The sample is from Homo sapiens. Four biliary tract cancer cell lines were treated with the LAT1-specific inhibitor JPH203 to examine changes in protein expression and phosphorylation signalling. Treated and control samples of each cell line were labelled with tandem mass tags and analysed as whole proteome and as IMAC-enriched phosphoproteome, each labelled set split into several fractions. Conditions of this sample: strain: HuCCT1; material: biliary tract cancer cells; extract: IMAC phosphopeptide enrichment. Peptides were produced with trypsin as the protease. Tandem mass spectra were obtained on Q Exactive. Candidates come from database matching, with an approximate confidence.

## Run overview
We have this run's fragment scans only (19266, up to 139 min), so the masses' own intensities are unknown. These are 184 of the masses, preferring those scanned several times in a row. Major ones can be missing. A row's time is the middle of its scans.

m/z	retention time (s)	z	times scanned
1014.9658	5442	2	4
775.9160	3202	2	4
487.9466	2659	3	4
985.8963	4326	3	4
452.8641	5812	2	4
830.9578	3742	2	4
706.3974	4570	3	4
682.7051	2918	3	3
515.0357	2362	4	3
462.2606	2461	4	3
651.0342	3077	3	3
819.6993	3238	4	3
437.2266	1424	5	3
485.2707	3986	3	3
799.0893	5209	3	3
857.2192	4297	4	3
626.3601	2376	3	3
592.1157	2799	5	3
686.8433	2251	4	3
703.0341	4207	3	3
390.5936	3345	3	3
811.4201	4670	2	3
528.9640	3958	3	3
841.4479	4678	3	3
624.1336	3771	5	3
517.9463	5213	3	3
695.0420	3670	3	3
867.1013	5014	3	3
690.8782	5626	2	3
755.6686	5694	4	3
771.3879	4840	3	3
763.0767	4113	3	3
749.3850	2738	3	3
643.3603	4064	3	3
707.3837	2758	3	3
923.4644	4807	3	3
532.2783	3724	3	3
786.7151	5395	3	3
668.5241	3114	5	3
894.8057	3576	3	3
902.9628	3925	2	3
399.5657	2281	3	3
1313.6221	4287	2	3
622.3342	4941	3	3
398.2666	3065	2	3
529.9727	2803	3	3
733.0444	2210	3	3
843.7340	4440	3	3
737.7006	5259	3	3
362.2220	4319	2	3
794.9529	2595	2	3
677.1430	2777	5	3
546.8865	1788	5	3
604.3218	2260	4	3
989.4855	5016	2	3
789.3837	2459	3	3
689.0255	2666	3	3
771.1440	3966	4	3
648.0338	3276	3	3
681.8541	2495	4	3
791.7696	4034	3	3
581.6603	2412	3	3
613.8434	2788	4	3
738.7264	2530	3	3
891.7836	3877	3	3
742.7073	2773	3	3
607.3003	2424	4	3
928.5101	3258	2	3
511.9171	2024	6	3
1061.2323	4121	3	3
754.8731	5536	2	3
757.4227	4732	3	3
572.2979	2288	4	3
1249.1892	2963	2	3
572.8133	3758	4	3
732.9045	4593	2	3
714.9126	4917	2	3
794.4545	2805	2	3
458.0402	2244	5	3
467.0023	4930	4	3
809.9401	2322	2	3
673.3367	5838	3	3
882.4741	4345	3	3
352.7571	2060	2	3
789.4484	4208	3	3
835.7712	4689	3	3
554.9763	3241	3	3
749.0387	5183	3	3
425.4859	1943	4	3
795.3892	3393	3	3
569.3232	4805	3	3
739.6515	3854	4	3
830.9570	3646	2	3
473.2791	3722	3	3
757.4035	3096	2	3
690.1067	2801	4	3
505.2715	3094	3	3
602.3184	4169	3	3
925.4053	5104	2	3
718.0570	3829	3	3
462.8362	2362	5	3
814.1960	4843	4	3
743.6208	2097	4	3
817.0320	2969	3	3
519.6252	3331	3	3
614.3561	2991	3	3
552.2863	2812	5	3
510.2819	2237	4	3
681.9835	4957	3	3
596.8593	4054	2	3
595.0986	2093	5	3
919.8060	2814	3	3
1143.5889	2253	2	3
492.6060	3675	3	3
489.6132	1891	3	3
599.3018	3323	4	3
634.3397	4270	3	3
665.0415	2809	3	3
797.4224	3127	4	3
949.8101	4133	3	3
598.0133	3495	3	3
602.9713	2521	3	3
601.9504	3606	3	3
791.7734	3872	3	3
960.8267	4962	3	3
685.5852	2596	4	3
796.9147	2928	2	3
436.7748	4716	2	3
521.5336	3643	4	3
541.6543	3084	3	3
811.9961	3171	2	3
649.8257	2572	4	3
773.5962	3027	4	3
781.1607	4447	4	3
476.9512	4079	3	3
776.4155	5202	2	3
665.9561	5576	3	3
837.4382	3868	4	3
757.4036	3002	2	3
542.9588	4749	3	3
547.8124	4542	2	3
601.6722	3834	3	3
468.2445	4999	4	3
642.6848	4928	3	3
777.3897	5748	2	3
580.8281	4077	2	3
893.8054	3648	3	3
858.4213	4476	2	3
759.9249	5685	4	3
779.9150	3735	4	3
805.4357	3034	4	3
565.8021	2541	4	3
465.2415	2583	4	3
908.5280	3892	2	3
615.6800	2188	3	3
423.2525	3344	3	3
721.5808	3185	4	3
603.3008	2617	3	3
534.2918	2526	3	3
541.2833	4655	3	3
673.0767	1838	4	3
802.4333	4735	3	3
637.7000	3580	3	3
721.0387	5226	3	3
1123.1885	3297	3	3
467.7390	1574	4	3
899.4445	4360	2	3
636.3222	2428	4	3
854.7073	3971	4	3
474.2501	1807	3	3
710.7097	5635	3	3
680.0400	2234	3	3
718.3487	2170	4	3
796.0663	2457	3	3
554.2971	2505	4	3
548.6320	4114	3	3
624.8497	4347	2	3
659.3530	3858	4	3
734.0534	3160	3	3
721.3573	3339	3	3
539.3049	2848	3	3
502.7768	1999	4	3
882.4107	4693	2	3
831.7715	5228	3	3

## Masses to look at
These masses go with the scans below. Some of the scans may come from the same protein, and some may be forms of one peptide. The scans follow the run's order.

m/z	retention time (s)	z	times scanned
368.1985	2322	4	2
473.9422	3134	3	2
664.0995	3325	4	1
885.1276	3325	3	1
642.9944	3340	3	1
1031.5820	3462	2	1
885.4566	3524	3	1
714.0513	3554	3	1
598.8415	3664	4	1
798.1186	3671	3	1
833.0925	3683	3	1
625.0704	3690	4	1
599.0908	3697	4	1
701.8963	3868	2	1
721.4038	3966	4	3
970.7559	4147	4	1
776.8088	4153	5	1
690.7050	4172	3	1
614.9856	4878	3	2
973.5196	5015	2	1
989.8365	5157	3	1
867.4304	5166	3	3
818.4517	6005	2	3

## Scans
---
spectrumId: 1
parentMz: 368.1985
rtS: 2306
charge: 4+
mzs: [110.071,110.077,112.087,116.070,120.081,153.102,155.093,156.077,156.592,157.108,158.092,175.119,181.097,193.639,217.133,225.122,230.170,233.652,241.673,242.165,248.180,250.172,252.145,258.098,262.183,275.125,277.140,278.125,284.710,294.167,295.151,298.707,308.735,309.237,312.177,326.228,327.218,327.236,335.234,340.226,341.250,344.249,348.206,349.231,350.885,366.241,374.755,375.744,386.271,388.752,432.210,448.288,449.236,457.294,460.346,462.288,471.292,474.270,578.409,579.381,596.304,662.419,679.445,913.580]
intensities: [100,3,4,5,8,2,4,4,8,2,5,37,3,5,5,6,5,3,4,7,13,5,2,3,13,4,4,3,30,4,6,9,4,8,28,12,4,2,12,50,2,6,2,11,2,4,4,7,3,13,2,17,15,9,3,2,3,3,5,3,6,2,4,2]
Peak assignments:
y_1 +R 175.12
y_2 +H 312.18
y_2^2+ 156.59
y_3 +H 449.24
y_3^2+ 225.12
y_4 +F 596.30
b_1 +(tmt)-R 386.27
b_1^2+ 193.64
b_2^2+ +P 242.17
b_3^2+ +L 298.71
y_1-H2O 157.11
y_1-NH3 158.09
y_2-H2O 294.17
y_2-NH3 295.15
y_3-NH3 432.21
b_2-NH3^2+ 233.65
b_3-NH3 579.38
b_4-H3PO4 679.45
b_4-H3PO4^2+ 340.23
b_5-H3PO4^2+ 388.75
b_6-H3PO4^2+ 462.29
int HH 275.13
H immonium 110.07
R-NH3 immonium 112.09
F immonium 120.08
cleaved tag 230.17
Best match: (tmt)-RPLT(ph)PFHHR
Estimated confidence: 0.99
From: Mediator of RNA polymerase II transcription subunit 13 (MED13, Q9UHV7)

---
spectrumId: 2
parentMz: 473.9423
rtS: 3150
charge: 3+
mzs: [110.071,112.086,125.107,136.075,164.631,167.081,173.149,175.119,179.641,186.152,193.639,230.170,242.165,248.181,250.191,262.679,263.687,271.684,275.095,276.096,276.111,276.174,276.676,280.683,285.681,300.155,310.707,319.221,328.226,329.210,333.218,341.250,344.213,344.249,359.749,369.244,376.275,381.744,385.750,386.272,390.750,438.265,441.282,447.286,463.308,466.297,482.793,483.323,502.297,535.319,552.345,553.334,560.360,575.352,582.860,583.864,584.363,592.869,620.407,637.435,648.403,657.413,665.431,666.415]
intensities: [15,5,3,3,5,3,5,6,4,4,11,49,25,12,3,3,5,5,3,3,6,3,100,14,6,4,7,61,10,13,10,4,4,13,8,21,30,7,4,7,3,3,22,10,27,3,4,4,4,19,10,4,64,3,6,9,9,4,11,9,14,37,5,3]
Peak assignments:
y_1 +K(tmt) 376.28
y_2 +S 463.31
y_3 +P 560.36
y_3^2+ 280.68
y_4 +P 657.41
y_4^2+ 329.21
y_5^2+ +L 385.75
b_1 +(tmt)-R 386.27
b_1^2+ 193.64
b_2 +P 483.32
b_2^2+ 242.17
b_2-NH3 466.30
b_3-H3PO4 552.35
b_3-H3PO4^2+ 276.68
b_4-H3PO4 665.43
b_4-H3PO4^2+ 333.22
b_5-H3PO4^2+ 381.74
prec-H3PO4^3+ 441.28
R-NH3 immonium 112.09
cleaved tag 230.17
Best match: (tmt)-RPS(ph)LPPSK(tmt)
Estimated confidence: 0.99
From: Zinc finger CCCH domain-containing protein 14 (ZC3H14, Q6PJT7)

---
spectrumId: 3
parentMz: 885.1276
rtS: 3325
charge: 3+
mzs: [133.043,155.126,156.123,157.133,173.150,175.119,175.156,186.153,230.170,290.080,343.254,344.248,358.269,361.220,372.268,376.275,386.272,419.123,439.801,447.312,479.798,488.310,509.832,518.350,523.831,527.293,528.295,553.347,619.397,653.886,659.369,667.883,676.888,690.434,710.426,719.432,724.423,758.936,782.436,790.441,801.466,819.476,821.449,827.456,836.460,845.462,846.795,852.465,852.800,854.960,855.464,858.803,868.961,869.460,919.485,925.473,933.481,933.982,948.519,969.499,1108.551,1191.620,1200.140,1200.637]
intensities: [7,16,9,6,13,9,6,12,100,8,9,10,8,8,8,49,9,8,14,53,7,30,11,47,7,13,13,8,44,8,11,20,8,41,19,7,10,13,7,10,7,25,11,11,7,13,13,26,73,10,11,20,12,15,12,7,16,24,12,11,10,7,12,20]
Peak assignments:
y_1 +K(tmt) 376.28
y_2 +A 447.31
y_3 +A 518.35
y_4 +T 619.40
y_5 +A 690.43
y_6 +E 819.48
y_7 +E 948.52
y_8 +C(cam) 1108.55
b_1 +(tmt)-R 386.27
b_2^2+ +K(tmt) 372.27
y_6-H2O 801.47
b_4-H3PO4^2+ 488.31
b_4-H2O^2+ 528.30
b_5-H3PO4^2+ 523.83
b_9-H3PO4^2+ 667.88
b_10-H3PO4^2+ 724.42
b_12-H3PO4^2+ 868.96
b_13-H3PO4^2+ 933.48
prec-H3PO4^3+ 852.47
int C(cam)E 290.08
int C(cam)EE 419.12
C(cam) immonium 133.04
cleaved tag 230.17
prec-H3PO4^3+ 13C 852.80
b_12-H3PO4^2+ 13C 869.46
b_13-H3PO4^2+ 13C 933.98
Best match: (tmt)-RK(tmt)YS(ph)ASSGGLC(cam)EEATAAK(tmt)
Estimated confidence: 0.98
From: Mediator of RNA polymerase II transcription subunit 13 (MED13, Q9UHV7)

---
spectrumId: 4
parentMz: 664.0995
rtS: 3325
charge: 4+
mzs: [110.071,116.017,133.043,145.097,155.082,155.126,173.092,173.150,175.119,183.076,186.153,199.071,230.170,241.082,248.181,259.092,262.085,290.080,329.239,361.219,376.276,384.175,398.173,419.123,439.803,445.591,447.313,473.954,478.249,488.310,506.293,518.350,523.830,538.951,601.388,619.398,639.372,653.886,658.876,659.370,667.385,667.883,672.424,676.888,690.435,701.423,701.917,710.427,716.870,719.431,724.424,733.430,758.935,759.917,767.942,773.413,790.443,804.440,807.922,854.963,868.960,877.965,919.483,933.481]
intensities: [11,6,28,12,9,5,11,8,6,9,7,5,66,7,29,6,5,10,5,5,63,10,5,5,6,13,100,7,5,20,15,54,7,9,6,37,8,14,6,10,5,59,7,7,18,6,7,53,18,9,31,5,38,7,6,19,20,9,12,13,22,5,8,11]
The same neutral mass as scan 3, in a different charge state and at about the same time. Shared peaks include that scan's y_1, y_2, y_3, y_4 and y_5.
Peak assignments:
y_1 +K(tmt) 376.28
y_2 +A 447.31
y_3 +A 518.35
y_4 +T 619.40
y_5 +A 690.44
b_9^2+ 716.87
b_9^3+ 478.25
b_10^2+ +L 773.41
y_4-H2O 601.39
y_5-H2O 672.42
b_4-H3PO4^2+ 488.31
b_5-H3PO4^2+ 523.83
b_8-H3PO4^2+ 639.37
b_9-H3PO4^2+ 667.88
b_10-H3PO4^2+ 724.42
b_11-H3PO4^2+ 804.44
b_12-H3PO4^2+ 868.96
b_13-H3PO4^2+ 933.48
int AT-CO 145.10
int AT-H2O 155.08
int AT 173.09
int EE-H2O 241.08
int EE 259.09
int C(cam)E-CO 262.09
int C(cam)E 290.08
int C(cam)EE 419.12
C(cam) immonium 133.04
cleaved tag 230.17
Best match: (tmt)-RK(tmt)YS(ph)ASSGGLC(cam)EEATAAK(tmt)
Estimated confidence: 0.98
From: Mediator of RNA polymerase II transcription subunit 13 (MED13, Q9UHV7)

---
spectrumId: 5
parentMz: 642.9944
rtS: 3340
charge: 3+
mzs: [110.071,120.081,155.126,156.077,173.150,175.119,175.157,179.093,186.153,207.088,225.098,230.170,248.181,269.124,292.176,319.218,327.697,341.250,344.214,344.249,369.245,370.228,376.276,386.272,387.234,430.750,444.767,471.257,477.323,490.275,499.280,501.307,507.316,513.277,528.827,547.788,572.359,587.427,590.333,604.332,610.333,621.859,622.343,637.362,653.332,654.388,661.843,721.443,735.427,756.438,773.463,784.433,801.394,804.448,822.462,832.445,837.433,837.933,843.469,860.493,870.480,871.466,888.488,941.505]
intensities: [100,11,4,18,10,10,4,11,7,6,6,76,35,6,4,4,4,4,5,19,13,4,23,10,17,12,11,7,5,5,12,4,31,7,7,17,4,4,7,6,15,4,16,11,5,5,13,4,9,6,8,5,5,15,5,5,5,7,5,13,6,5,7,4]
Peak assignments:
y_1 +K(tmt) 376.28
y_2 +M 507.32
y_3 +D 622.34
y_4 +L 735.43
b_1 +(tmt)-R 386.27
b_4 +PGN 654.39
b_4^2+ 327.70
b_6 +FS 888.49
b_7^2+ +H 513.28
y_3-H2O 604.33
y_5-H3PO4 804.45
y_6-H3PO4 941.51
y_6-H3PO4^2+ 471.26
b_4-NH3 637.36
b_5-NH3 784.43
b_6-H2O 870.48
b_6-NH3 871.47
b_8-H3PO4^2+ 547.79
b_10-H3PO4^2+ 661.84
a_6 860.49
prec-H3PO4^3+ 610.33
int SH-H2O 207.09
int SH 225.10
int PGN 269.12
H immonium 110.07
F immonium 120.08
cleaved tag 230.17
Best match: (tmt)-RPGNFSHS(ph)LDMK(tmt)
Estimated confidence: 0.99
From: Acetyl-coenzyme A transporter 1 (SLC33A1, O00400)

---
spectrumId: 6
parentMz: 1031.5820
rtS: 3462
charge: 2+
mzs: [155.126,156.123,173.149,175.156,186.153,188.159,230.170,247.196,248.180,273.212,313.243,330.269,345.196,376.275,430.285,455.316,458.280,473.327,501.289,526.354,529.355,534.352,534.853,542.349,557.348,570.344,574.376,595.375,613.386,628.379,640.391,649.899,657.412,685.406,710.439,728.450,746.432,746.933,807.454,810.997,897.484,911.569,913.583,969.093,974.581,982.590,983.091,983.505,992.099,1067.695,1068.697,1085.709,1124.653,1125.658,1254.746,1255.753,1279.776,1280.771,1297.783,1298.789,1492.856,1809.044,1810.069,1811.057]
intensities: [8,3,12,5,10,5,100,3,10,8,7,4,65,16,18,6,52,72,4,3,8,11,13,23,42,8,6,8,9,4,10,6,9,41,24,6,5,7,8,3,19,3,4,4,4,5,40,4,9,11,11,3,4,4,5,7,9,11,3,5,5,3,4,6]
Peak assignments:
y_1 +K(tmt) 376.28
y_2 +P 473.33
b_1 +(tmt)-D 345.20
b_2 +L 458.28
b_3 +V 557.35
b_4 +Q 685.41
b_6 +PD 897.48
b_7 +K(tmt) 1254.75
y_2-H2O 455.32
y_3-H3PO4 542.35
y_4-H3PO4 613.39
y_5-H3PO4 710.44
y_6-H3PO4 1067.70
y_6-H3PO4^2+ 534.35
y_8-H3PO4 1279.78
y_8-H3PO4^2+ 640.39
b_10-H3PO4^2+ 746.43
a_2 430.29
a_3 529.36
a_4 657.41
prec-H3PO4^2+ 982.59
int K(tmt)PA 526.35
int PDK(tmt) 570.34
cleaved tag 230.17
y_6-H3PO4^2+ 13C 534.85
b_10-H3PO4^2+ 13C 746.93
y_6-H3PO4 13C 1068.70
b_7 13C 1255.75
y_8-H3PO4 13C 1280.77
Best match: (tmt)-DLVQPDK(tmt)PAS(ph)PK(tmt)
Estimated confidence: 0.99
From: Zinc finger CCCH domain-containing protein 14 (ZC3H14, Q6PJT7)

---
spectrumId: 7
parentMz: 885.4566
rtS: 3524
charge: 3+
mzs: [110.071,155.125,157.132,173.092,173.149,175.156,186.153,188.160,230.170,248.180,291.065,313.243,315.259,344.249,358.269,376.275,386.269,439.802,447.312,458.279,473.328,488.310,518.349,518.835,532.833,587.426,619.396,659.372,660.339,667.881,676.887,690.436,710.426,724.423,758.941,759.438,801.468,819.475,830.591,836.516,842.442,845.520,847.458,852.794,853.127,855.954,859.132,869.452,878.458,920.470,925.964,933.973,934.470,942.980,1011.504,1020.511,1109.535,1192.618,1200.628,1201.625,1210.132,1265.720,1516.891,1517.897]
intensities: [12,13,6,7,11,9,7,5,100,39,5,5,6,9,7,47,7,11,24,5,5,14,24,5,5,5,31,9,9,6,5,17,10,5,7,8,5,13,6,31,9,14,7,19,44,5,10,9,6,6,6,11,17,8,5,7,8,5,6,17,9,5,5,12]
Peak assignments:
y_1 +K(tmt) 376.28
y_2 +A 447.31
y_3 +A 518.35
y_4 +T 619.40
y_5 +A 690.44
y_6 +E 819.48
b_1 +(tmt)-R 386.27
y_6-H2O 801.47
b_4-H3PO4^2+ 488.31
b_9-H3PO4^2+ 667.88
b_10-H3PO4^2+ 724.42
cleaved tag 230.17
Best match: (tmt)-RK(tmt)YS(ph)ASSGGLC(cam)EEATAAK(tmt) via the M+1 peak
Estimated confidence: 0.45
Alternative assignments: (tmt)-RK(tmt)YSASS(ph)GGLC(cam)EEATAAK(tmt) via the M+1 peak (confidence 0.35); (tmt)-RK(tmt)YSAS(ph)SGGLC(cam)EEATAAK(tmt) via the M+1 peak (confidence 0.20)
From: Mediator of RNA polymerase II transcription subunit 13 (MED13, Q9UHV7)

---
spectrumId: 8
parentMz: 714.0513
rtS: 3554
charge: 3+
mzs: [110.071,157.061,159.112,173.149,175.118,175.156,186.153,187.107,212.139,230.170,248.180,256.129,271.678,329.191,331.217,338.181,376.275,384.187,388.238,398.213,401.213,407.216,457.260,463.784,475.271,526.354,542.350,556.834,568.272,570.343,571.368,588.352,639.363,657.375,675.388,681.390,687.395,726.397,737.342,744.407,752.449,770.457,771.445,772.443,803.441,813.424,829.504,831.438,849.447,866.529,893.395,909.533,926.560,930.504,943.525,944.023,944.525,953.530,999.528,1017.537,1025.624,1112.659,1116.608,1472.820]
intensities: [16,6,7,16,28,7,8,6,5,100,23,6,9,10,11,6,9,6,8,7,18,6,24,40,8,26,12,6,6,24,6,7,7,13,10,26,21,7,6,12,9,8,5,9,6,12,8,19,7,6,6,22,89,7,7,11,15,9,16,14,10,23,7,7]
Peak assignments:
y_1 +R 175.12
y_3 +PE 401.21
y_5 +AK(tmt) 829.50
y_6 +P 926.56
y_6^2+ 463.78
y_7 +V 1025.62
y_8 +S 1112.66
y_8^2+ 556.83
b_1 +(tmt)-T 331.22
b_2 +G 388.24
b_3 +S 475.27
b_4 +I 588.35
b_5 +S 675.39
y_3-NH3 384.19
y_6-NH3 909.53
b_3-H2O 457.26
b_4-H2O 570.34
b_5-H2O 657.38
b_6-H3PO4 744.41
b_7-H3PO4 831.44
b_8-H3PO4 930.50
b_9-H3PO4 1017.54
b_10-H3PO4 1116.61
prec-H3PO4^3+ 681.39
int SV-CO 159.11
int SV 187.11
int PAK(tmt) 526.35
int PAK(tmt)PE 752.45
cleaved tag 230.17
Best match: (tmt)-TGSISS(ph)SVSVPAK(tmt)PER
Estimated confidence: 0.30
Alternative assignments: (tmt)-TGSIS(ph)SSVSVPAK(tmt)PER (confidence 0.30); (tmt)-TGSISSS(ph)VSVPAK(tmt)PER (confidence 0.25); (tmt)-TGS(ph)ISSSVSVPAK(tmt)PER (confidence 0.10)
From: Zinc finger CCCH domain-containing protein 14 (ZC3H14, Q6PJT7)

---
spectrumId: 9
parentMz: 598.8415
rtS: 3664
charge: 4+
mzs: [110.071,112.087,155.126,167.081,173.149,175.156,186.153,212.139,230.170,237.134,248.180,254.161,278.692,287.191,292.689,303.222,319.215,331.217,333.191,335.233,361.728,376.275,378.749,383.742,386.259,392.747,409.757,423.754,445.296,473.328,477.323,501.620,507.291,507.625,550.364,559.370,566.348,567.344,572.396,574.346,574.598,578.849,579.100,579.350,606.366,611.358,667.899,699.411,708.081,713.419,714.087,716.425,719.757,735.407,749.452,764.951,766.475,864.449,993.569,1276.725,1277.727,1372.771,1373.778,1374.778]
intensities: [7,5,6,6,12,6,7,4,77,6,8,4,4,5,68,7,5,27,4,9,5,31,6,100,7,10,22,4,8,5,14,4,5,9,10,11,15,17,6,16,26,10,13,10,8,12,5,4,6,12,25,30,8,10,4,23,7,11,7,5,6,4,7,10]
Peak assignments:
y_1 +K(tmt) 376.28
y_2 +T 477.32
y_3 +E 606.37
y_4 +E 735.41
y_6^2+ +K(tmt)E 611.36
y_7^2+ +I 667.90
y_8^2+ +P 716.43
b_1 +(tmt)-T 331.22
b_3^2+ +PR 292.69
b_5 +IS(ph) 864.45
b_9^2+ 764.95
b_3-NH3 567.34
b_5-H3PO4 766.48
b_5-H3PO4^2+ 383.74
a_1 303.22
prec-H3PO4^4+ 574.35
int PR 254.16
R-NH3 immonium 112.09
cleaved tag 230.17
prec-H3PO4^4+ 13C 574.60
Best match: (tmt)-TPRIS(ph)PPIK(tmt)EEETK(tmt)
Estimated confidence: 0.99
From: Zinc finger CCCH domain-containing protein 14 (ZC3H14, Q6PJT7)

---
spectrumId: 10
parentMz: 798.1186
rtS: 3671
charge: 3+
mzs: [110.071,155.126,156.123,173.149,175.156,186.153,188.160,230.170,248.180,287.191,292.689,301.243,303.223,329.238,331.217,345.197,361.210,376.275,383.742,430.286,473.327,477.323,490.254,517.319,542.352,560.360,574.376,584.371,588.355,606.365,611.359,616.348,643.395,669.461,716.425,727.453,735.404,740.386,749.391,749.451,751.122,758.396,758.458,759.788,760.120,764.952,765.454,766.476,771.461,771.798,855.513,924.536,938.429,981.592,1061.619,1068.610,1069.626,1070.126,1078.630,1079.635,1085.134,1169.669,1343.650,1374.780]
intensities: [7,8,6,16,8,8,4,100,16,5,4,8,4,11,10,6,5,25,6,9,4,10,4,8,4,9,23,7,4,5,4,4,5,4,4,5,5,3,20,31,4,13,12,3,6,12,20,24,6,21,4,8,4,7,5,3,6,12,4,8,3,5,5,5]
The same neutral mass as scan 9, at another charge and at about the same time. Recurring here: that scan's b_3^2+, b_9^2+, y_1, y_2, y_3, y_4, y_6^2+ and y_8^2+.
Peak assignments:
y_1 +K(tmt) 376.28
y_2 +T 477.32
y_3 +E 606.37
y_4 +E 735.40
y_6^2+ +K(tmt)E 611.36
y_8^2+ +PI 716.43
b_1 +(tmt)-T 331.22
b_3 +PR 584.37
b_3^2+ 292.69
b_9^2+ 764.95
y_3-H2O 588.36
b_5-H3PO4 766.48
b_5-H3PO4^2+ 383.74
a_1 303.22
prec-H3PO4^3+ 765.45
int K(tmt)EE 616.35
cleaved tag 230.17
Best match: (tmt)-TPRIS(ph)PPIK(tmt)EEETK(tmt)
Estimated confidence: 0.99
From: Zinc finger CCCH domain-containing protein 14 (ZC3H14, Q6PJT7)

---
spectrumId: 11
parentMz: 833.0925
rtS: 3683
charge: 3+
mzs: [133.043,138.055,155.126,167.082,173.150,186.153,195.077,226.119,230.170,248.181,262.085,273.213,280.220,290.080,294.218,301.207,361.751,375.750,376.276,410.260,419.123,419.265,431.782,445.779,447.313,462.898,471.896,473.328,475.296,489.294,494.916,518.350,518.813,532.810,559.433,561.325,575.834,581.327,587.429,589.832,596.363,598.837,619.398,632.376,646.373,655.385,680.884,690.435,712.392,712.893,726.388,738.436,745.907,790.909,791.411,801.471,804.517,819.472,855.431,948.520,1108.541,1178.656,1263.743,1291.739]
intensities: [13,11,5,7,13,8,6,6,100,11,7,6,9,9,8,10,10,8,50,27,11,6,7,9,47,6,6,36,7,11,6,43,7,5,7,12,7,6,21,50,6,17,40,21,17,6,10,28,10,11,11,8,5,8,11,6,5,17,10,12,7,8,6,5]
Relative to scan 3, the neutral mass is about 156.11 Da lighter. Recurring here: that scan's y_1, y_2, y_3, y_4, y_5, y_6, y_7 and y_8. Moved by the same mass, divided by the ion's charge: scan 3's b_2^2+ to 294.22 (b_1^2+ here).
Peak assignments:
y_1 +K(tmt) 376.28
y_2 +A 447.31
y_3 +A 518.35
y_4 +T 619.40
y_5 +A 690.44
y_6 +E 819.47
y_7 +E 948.52
y_8 +C(cam) 1108.54
b_1 +(tmt)-K(tmt) 587.43
b_1^2+ 294.22
b_2^2+ +Y 375.75
y_6-H2O 801.47
b_3-H3PO4^2+ 410.26
b_4-H3PO4^2+ 445.78
b_5-H3PO4^2+ 489.29
b_6-H3PO4^2+ 532.81
b_7-H3PO4^2+ 561.33
b_8-H3PO4 1178.66
b_8-H3PO4^2+ 589.83
b_9-H3PO4 1291.74
b_9-H3PO4^2+ 646.37
b_10-H3PO4^2+ 726.39
b_11-H3PO4^2+ 790.91
b_12-H3PO4^2+ 855.43
a_1 559.43
int C(cam)E-CO 262.09
int C(cam)E 290.08
int C(cam)EE 419.12
C(cam) immonium 133.04
cleaved tag 230.17
b_11-H3PO4^2+ 13C 791.41
Best match: (tmt)-K(tmt)YS(ph)ASSGGLC(cam)EEATAAK(tmt)
Estimated confidence: 0.95
From: Mediator of RNA polymerase II transcription subunit 13 (MED13, Q9UHV7)

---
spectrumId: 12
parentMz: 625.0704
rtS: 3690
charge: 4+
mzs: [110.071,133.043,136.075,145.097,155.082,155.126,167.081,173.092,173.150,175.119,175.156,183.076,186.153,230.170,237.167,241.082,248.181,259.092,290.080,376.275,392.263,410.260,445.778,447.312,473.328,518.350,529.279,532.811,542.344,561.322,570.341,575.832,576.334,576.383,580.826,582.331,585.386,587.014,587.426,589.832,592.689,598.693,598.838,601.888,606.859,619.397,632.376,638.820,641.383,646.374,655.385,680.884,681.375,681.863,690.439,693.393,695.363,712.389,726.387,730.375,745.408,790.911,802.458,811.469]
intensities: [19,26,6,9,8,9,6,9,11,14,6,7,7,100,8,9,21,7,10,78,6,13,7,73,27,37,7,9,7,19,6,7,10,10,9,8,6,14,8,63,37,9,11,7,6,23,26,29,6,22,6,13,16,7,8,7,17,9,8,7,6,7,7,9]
Same neutral mass as scan 11, in a different charge state and at about the same time. Recurring here: that scan's b_1, y_1, y_2, y_3, y_4 and y_5.
Peak assignments:
y_1 +K(tmt) 376.28
y_2 +A 447.31
y_3 +A 518.35
y_4 +T 619.40
y_5 +A 690.44
b_1 +(tmt)-K(tmt) 587.43
b_8^2+ 638.82
b_9^2+ +L 695.36
y_6-NH3 802.46
b_3-H3PO4^2+ 410.26
b_4-H3PO4^2+ 445.78
b_5-H2O^2+ 529.28
b_6-H3PO4^2+ 532.81
b_7-H3PO4^2+ 561.32
b_8-H3PO4^2+ 589.83
b_9-H3PO4^2+ 646.37
b_10-H3PO4^2+ 726.39
b_11-H3PO4^2+ 790.91
int AT-CO 145.10
int AT-H2O 155.08
int AT 173.09
int EE-H2O 241.08
int EE 259.09
int C(cam)E 290.08
C(cam) immonium 133.04
Y immonium 136.08
cleaved tag 230.17
Best match: (tmt)-K(tmt)YS(ph)ASSGGLC(cam)EEATAAK(tmt)
Estimated confidence: 0.98
From: Mediator of RNA polymerase II transcription subunit 13 (MED13, Q9UHV7)

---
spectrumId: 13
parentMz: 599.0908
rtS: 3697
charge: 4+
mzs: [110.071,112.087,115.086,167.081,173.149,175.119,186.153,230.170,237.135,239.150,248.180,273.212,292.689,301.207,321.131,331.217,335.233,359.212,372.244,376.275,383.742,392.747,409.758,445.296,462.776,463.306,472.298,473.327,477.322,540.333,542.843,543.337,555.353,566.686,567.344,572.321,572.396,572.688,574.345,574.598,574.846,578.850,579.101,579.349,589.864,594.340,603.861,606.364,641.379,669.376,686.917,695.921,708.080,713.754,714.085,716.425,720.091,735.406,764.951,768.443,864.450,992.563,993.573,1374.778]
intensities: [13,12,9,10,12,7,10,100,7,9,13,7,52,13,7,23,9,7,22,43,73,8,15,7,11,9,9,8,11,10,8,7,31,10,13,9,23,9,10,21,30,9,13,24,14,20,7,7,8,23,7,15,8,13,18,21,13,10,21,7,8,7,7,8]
Peak assignments:
y_1 +K(tmt) 376.28
y_2 +T 477.32
y_3 +E 606.36
y_4 +E 735.41
y_8^2+ 716.43
b_1 +(tmt)-T 331.22
b_3^2+ +PR 292.69
b_5 +IS(ph) 864.45
b_9^2+ 764.95
b_3-NH3 567.34
b_5-H3PO4^2+ 383.74
prec-H3PO4^4+ 574.35
prec-H2O^4+ 594.34
R-NH3 immonium 112.09
cleaved tag 230.17
prec-H3PO4^4+ 13C 574.60
prec-H3PO4^4+ 13C2 574.85
Best match: (tmt)-TPRIS(ph)PPIK(tmt)EEETK(tmt) via the M+1 peak
Estimated confidence: 0.99
From: Zinc finger CCCH domain-containing protein 14 (ZC3H14, Q6PJT7)

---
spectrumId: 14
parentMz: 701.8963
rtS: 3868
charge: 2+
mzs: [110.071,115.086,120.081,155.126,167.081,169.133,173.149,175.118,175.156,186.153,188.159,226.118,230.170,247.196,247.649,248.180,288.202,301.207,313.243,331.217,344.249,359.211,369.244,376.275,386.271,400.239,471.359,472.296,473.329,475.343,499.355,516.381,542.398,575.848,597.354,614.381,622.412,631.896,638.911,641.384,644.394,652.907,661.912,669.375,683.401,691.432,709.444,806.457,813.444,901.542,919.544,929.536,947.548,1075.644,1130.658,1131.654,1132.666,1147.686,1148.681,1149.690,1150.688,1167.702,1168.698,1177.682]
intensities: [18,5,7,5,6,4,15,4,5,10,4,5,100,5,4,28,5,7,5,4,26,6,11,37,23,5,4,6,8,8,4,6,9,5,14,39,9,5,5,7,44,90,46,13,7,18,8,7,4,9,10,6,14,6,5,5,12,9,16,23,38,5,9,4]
Peak assignments:
y_1 +K(tmt) 376.28
y_2 +V 475.34
y_3 +F 622.41
b_1 +(tmt)-R 386.27
b_2 +I 499.36
b_3 +D 614.38
y_4-H3PO4 691.43
y_5-H3PO4 806.46
y_6-H3PO4 919.54
b_3-NH3 597.35
b_4-H3PO4 683.40
b_6-H3PO4 929.54
a_2 471.36
prec-H3PO4^2+ 652.91
F immonium 120.08
cleaved tag 230.17
Best match: (tmt)-RIDS(ph)FVK(tmt)
Estimated confidence: 0.99
From: Inactive rhomboid protein 1 (RHBDF1, Q96CC6)

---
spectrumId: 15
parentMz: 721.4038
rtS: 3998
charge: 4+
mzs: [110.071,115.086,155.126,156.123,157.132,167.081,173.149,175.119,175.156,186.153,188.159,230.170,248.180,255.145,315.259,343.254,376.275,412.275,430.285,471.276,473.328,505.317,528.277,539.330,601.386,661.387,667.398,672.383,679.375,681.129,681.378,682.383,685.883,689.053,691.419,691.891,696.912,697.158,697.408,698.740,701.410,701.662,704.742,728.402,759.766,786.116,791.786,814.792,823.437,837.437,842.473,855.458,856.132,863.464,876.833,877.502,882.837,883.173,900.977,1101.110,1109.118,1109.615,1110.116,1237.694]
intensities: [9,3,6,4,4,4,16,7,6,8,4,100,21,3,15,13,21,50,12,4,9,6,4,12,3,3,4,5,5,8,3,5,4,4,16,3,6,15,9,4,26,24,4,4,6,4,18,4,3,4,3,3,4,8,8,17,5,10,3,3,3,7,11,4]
Peak assignments:
y_1 +K(tmt) 376.28
y_2 +E 505.32
y_4 +SV 691.42
y_6 +GD 863.46
y_8^2+ +TK(tmt) 661.39
y_15^3+ 791.79
b_1 +(tmt)-I 343.25
b_2-H3PO4 412.28
a_1 315.26
prec-H3PO4^4+ 696.91
cleaved tag 230.17
prec-H3PO4^4+ 13C 697.16
prec-H3PO4^4+ 13C2 697.41
Best match: (tmt)-IS(ph)PPIK(tmt)EEETK(tmt)GDSVEK(tmt)
Estimated confidence: 0.75
Alternative assignments: (tmt)-ISPPIK(tmt)EEET(ph)K(tmt)GDSVEK(tmt) (confidence 0.15)
From: Zinc finger CCCH domain-containing protein 14 (ZC3H14, Q6PJT7)

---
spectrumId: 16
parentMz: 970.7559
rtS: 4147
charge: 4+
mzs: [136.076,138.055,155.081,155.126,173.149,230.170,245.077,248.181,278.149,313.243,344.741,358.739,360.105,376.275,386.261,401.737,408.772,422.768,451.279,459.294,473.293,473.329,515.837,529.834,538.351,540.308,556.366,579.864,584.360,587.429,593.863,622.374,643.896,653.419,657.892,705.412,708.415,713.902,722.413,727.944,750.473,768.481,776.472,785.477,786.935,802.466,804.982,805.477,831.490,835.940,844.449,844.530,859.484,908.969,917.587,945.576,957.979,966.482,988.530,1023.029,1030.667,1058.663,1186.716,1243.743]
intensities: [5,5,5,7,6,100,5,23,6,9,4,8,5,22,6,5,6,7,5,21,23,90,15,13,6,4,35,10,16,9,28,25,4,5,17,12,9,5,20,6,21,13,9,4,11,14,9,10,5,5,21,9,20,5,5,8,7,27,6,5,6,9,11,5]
Peak assignments:
y_1 +K(tmt) 376.28
y_2 +P 473.33
b_1 +(tmt)-K(tmt) 587.43
b_2^2+ +E 358.74
b_3 +Q 844.53
b_3^2+ 422.77
b_4 +T 945.58
b_4^2+ 473.29
b_5 +L 1058.66
b_5^2+ 529.83
b_6 +Q 1186.72
b_6^2+ 593.86
b_7 +G 1243.74
b_7^2+ 622.37
b_8^2+ +A 657.89
b_9^2+ +E 722.41
b_10^2+ +E 786.94
b_11^2+ +D 844.45
b_12^2+ +E 908.97
b_13^2+ +D 966.48
b_14^2+ +L 1023.03
y_3-H3PO4 556.37
y_4-H3PO4 653.42
y_5-H3PO4 750.47
y_9-H3PO4^2+ 727.94
y_10-H3PO4^2+ 776.47
y_11-H3PO4^2+ 804.98
b_9-NH3^2+ 713.90
b_11-NH3^2+ 835.94
b_13-NH3^2+ 957.98
a_4 917.59
a_5 1030.67
int GP 155.08
int ED 245.08
int DED 360.11
int PSYK(tmt) 705.41
int PPSYK(tmt) 802.47
Y immonium 136.08
cleaved tag 230.17
y_11-H3PO4^2+ 13C 805.48
Best match: (tmt)-K(tmt)EQTLQGAEEDEDLEGPPSYK(tmt)PPT(ph)PK(tmt)
Estimated confidence: 0.90
Alternative assignments: (tmt)-K(tmt)EQTLQGAEEDEDLEGPPS(ph)YK(tmt)PPTPK(tmt) (confidence 0.05)
From: Nectin-2 (NECTIN2, Q92692)

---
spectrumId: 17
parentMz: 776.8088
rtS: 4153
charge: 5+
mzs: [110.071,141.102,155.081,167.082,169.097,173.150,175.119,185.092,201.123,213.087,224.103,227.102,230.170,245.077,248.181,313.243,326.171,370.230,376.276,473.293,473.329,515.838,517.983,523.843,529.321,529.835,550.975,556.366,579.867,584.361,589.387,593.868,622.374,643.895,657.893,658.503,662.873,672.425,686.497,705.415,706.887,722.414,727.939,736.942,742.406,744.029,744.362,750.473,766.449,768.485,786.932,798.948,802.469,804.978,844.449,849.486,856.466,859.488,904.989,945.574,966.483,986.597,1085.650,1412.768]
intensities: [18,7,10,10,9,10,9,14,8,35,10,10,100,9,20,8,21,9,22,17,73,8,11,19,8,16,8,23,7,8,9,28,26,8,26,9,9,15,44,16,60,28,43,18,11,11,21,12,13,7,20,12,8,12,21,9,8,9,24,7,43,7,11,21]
The same neutral mass as scan 16, at another charge and at about the same time. The peaks in common include that scan's b_7^2+, b_8^2+, b_9^2+, b_10^2+, b_11^2+, b_13^2+, y_1 and y_2.
Peak assignments:
y_1 +K(tmt) 376.28
y_2 +P 473.33
b_4 945.57
b_4^2+ 473.29
b_5^2+ +L 529.84
b_6^2+ +Q 593.87
b_7^2+ +G 622.37
b_8^2+ +A 657.89
b_9^2+ +E 722.41
b_10^2+ +E 786.93
b_11^2+ +D 844.45
b_13^2+ +ED 966.48
y_3-H3PO4 556.37
y_5-H3PO4 750.47
y_9-H3PO4^2+ 727.94
y_11-H3PO4^2+ 804.98
int PSYK(tmt) 705.42
int PPSYK(tmt) 802.47
cleaved tag 230.17
Best match: (tmt)-K(tmt)EQTLQGAEEDEDLEGPPSYK(tmt)PPT(ph)PK(tmt)
Estimated confidence: 0.95
From: Nectin-2 (NECTIN2, Q92692)

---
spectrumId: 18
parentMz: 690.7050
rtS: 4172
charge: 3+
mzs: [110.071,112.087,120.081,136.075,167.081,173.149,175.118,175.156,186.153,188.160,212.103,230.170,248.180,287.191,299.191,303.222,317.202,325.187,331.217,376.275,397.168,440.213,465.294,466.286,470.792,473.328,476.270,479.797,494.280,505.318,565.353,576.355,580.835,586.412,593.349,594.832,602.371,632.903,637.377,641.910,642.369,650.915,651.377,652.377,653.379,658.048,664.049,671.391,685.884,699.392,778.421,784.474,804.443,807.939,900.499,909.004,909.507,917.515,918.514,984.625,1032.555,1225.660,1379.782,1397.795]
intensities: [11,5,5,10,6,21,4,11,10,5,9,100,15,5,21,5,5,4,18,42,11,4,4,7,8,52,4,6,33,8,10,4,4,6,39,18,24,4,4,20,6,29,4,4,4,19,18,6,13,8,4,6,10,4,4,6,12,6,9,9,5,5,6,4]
Peak assignments:
y_1 +K(tmt) 376.28
y_2 +E 505.32
y_3 +P 602.37
b_1 +(tmt)-T 331.22
b_2 +Y 494.28
b_3 +V 593.35
b_5 +PN 804.44
b_7 +ID 1032.56
b_8^2+ +R 594.83
b_9^2+ +I 651.38
y_4-H3PO4 671.39
y_5-H3PO4 784.47
y_6-H3PO4^2+ 470.79
y_10-H3PO4 1379.78
b_2-H2O 476.27
b_6-NH3 900.50
b_9-H2O^2+ 642.37
b_10-H3PO4^2+ 685.88
a_1 303.22
a_2 466.29
a_3 565.35
prec-H3PO4^3+ 658.05
int PNI 325.19
int PNID 440.21
R-NH3 immonium 112.09
Y immonium 136.08
cleaved tag 230.17
Best match: (tmt)-TYVPNIDRIS(ph)PEK(tmt)
Estimated confidence: 0.99
From: Microtubule-associated tumor suppressor 1 (MTUS1, Q9ULD2)

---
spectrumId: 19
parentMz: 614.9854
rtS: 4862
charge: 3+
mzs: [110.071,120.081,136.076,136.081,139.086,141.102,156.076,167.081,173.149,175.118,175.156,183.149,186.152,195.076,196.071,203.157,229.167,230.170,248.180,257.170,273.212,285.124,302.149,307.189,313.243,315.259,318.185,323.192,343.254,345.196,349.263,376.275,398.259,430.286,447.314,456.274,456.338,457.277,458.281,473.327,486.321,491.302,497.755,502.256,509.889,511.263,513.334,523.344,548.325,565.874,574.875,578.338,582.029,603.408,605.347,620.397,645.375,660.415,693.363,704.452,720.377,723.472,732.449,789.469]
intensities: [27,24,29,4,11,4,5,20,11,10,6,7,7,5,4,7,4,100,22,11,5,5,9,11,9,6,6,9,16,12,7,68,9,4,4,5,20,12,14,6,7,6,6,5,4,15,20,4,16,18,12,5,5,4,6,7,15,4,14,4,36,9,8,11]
Peak assignments:
y_1 +K(tmt) 376.28
y_2 +D 491.30
y_3 +G 548.33
y_4 +P 645.38
y_4^2+ 323.19
b_1 +(tmt)-L 343.25
b_2 +L 456.34
b_3 +F 603.41
b_4 +E 732.45
b_5 +G 789.47
a_1 315.26
a_4 704.45
F immonium 120.08
cleaved tag 230.17
Best match: (tmt)-LLFEGAGS(ph)NPGDK(tmt)
Estimated confidence: 0.99
From: V-type proton ATPase subunit d 1 (ATP6V0D1, P61421)

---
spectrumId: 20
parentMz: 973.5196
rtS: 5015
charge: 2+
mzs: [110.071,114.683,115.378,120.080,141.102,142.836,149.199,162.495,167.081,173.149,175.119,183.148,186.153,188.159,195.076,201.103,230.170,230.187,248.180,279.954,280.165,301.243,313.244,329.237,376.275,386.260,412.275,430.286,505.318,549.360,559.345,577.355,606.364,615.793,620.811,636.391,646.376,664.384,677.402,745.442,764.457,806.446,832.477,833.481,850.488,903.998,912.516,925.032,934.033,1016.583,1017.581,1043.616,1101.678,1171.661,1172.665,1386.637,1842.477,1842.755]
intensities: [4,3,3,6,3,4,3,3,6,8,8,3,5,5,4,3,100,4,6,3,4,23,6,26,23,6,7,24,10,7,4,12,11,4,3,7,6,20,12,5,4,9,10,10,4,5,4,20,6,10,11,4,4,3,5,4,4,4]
Peak assignments:
y_1 +K(tmt) 376.28
y_2 +E 505.32
y_3 +T 606.36
y_4 +A 677.40
y_5 +E 806.45
y_7 +PI 1016.58
b_1 +(tmt)-V 329.24
b_2 +T 430.29
b_3 +F 577.36
b_4 +S 664.38
b_2-H2O 412.28
b_3-H2O 559.35
b_4-H2O 646.38
b_5-H2O 745.44
b_6-H3PO4 832.48
b_9-H3PO4 1171.66
a_1 301.24
a_3 549.36
a_4 636.39
F immonium 120.08
cleaved tag 230.17
b_6-H3PO4 13C 833.48
y_7 13C 1017.58
Best match: (tmt)-VTFSVS(ph)PIEATEK(tmt)
Estimated confidence: 0.95
From: Microtubule-associated tumor suppressor 1 (MTUS1, Q9ULD2)

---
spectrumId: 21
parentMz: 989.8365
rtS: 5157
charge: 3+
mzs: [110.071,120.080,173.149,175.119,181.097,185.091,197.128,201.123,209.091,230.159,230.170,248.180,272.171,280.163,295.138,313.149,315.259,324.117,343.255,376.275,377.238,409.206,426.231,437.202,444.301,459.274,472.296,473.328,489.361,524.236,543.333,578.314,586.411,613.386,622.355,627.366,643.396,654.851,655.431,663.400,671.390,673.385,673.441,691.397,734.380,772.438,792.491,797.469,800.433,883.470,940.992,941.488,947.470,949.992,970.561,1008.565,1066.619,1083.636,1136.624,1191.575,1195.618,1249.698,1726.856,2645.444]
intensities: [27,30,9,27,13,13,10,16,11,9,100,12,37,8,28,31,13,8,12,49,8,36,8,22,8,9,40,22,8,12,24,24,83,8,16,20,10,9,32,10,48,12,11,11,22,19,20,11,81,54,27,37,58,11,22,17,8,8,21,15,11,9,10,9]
Peak assignments:
y_1 +K(tmt) 376.28
y_2 +L 489.36
y_3 +P 586.41
b_1 +(tmt)-L 343.26
b_2 +E 472.30
b_3 +A 543.33
b_4 +Q 671.39
b_5 +E 800.43
b_6 +M(ox) 947.47
y_4-H3PO4 655.43
y_5-H3PO4 792.49
y_7-H3PO4 1008.57
y_9-H3PO4 1136.62
y_10-H3PO4 1249.70
b_6-CH4SO 883.47
b_9-CH4SO 1195.62
a_1 315.26
a_2 444.30
a_4 643.40
a_5 772.44
int PS 185.09
int PSQ-H2O 295.14
int PSQ 313.15
int PSQL 426.23
H immonium 110.07
F immonium 120.08
cleaved tag 230.17
Best match: (tmt)-LEAQEM(ox)PSQLFTLGASEHS(ph)PLK(tmt)
Estimated confidence: 0.90
Alternative assignments: (tmt)-LEAQEM(ox)PSQLFTLGAS(ph)EHSPLK(tmt) (confidence 0.05)
From: Nectin-2 (NECTIN2, Q92692)

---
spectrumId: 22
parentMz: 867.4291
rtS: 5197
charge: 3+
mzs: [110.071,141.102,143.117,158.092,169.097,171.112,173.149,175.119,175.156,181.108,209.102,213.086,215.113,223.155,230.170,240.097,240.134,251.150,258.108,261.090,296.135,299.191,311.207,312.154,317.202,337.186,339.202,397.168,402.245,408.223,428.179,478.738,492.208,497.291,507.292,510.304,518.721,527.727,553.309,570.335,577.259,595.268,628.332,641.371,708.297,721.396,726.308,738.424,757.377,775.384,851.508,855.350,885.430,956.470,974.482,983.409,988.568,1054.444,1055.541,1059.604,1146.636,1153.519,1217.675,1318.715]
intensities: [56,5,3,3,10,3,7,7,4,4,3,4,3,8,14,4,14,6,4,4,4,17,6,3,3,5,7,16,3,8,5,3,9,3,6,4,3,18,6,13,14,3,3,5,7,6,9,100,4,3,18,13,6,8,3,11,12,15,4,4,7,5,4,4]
Peak assignments:
y_1 +R 175.12
y_6 628.33
y_1-NH3 158.09
b_12-NH3^2+ 885.43
cleaved tag 230.17
Best match: (tmt)-GYC(cam)DVFMRC(cam)RLVDADGPLAR
Estimated confidence: 0.30
Alternative assignments: (ac)-M(ox)AAGGPGAGSAAPVSSTSSLPLAALNMR (confidence 0.15)

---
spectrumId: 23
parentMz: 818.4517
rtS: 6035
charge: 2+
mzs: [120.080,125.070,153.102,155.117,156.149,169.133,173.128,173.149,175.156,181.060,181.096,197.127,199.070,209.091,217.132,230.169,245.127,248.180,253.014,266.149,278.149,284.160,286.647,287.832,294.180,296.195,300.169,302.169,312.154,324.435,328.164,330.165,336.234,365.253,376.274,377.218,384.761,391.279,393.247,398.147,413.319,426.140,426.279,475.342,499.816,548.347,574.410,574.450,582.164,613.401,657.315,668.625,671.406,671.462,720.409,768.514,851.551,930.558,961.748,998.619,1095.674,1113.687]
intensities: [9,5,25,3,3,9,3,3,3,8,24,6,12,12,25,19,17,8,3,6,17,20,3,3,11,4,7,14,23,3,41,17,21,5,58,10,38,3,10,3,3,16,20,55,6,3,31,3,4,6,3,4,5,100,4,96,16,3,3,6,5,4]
Peak assignments:
y_1 +K(tmt) 376.27
y_2 +V 475.34
y_3 +V 574.41
y_4 +P 671.46
y_5 +P 768.51
b_3 +(ac)-SSI 330.17
y_6-H3PO4 851.55
y_6-H3PO4^2+ 426.28
y_7-H3PO4 998.62
y_7-H3PO4^2+ 499.82
y_8-H3PO4 1095.67
b_2-H2O 199.07
b_3-H2O 312.15
a_3 302.17
int PV-CO 169.13
int PV 197.13
int PF-CO 217.13
int PF 245.13
int PPV 294.18
int PVV 296.20
int PPVV 393.25
int PFT(ph) 426.14
F immonium 120.08
cleaved tag 230.17
Best match: (ac)-SSILPFT(ph)PPVVK(tmt)
Estimated confidence: 0.99
From: Mothers against decapentaplegic homolog 2 (SMAD2, Q15796)

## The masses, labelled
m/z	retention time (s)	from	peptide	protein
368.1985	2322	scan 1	(tmt)-RPLT(ph)PFHHR	MED13
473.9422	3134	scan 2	(tmt)-RPS(ph)LPPSK(tmt)	ZC3H14
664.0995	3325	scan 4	(tmt)-RK(tmt)YS(ph)ASSGGLC(cam)EEATAAK(tmt)	MED13
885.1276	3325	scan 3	(tmt)-RK(tmt)YS(ph)ASSGGLC(cam)EEATAAK(tmt)	MED13
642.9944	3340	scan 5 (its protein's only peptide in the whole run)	(tmt)-RPGNFSHS(ph)LDMK(tmt)	SLC33A1 (rests on one peptide)
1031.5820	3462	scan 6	(tmt)-DLVQPDK(tmt)PAS(ph)PK(tmt)	ZC3H14
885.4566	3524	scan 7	(tmt)-RK(tmt)YS(ph)ASSGGLC(cam)EEATAAK(tmt) via the M+1 peak (site uncertain)	MED13
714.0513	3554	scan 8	(tmt)-TGSISS(ph)SVSVPAK(tmt)PER (site uncertain)	ZC3H14
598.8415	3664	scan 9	(tmt)-TPRIS(ph)PPIK(tmt)EEETK(tmt)	ZC3H14
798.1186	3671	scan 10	(tmt)-TPRIS(ph)PPIK(tmt)EEETK(tmt)	ZC3H14
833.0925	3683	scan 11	(tmt)-K(tmt)YS(ph)ASSGGLC(cam)EEATAAK(tmt)	MED13
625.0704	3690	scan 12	(tmt)-K(tmt)YS(ph)ASSGGLC(cam)EEATAAK(tmt)	MED13
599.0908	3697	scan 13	(tmt)-TPRIS(ph)PPIK(tmt)EEETK(tmt) via the M+1 peak	ZC3H14
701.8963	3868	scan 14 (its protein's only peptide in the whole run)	(tmt)-RIDS(ph)FVK(tmt)	RHBDF1 (rests on one peptide)
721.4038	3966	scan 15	(tmt)-IS(ph)PPIK(tmt)EEETK(tmt)GDSVEK(tmt) (site uncertain)	ZC3H14
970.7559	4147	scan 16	(tmt)-K(tmt)EQTLQGAEEDEDLEGPPSYK(tmt)PPT(ph)PK(tmt) (site uncertain)	NECTIN2
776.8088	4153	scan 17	(tmt)-K(tmt)EQTLQGAEEDEDLEGPPSYK(tmt)PPT(ph)PK(tmt)	NECTIN2
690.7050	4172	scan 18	(tmt)-TYVPNIDRIS(ph)PEK(tmt)	MTUS1
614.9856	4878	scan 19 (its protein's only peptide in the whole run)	(tmt)-LLFEGAGS(ph)NPGDK(tmt)	ATP6V0D1 (rests on one peptide)
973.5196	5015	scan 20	(tmt)-VTFSVS(ph)PIEATEK(tmt)	MTUS1
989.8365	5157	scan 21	(tmt)-LEAQEM(ox)PSQLFTLGASEHS(ph)PLK(tmt) (site uncertain)	NECTIN2
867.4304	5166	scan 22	(tmt)-GYC(cam)DVFMRC(cam)RLVDADGPLAR (only a guess)	-
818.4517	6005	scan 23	(ac)-SSILPFT(ph)PPVVK(tmt)	SMAD2

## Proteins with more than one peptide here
- Scans 1, 3, 4, 7, 11 and 12: 3 peptides of Mediator of RNA polymerase II transcription subunit 13 (MED13, Q9UHV7). These scans cover residues 392-409 and 471-479 of its 2174 residues.
- Scans 2, 6, 8, 9, 10, 13 and 15: 5 peptides of Zinc finger CCCH domain-containing protein 14 (ZC3H14, Q6PJT7). These scans cover residues 325-348, 405-424 and 506-517 of its 736 residues.
- Scans 16, 17 and 21: 2 peptides of Nectin-2 (NECTIN2, Q92692). These scans cover residues 387-412 and 415-436 of its 538 residues.
- Scans 18 and 20: 2 peptides of Microtubule-associated tumor suppressor 1 (MTUS1, Q9ULD2). These scans cover residues 438-450 and 654-666 of its 1270 residues.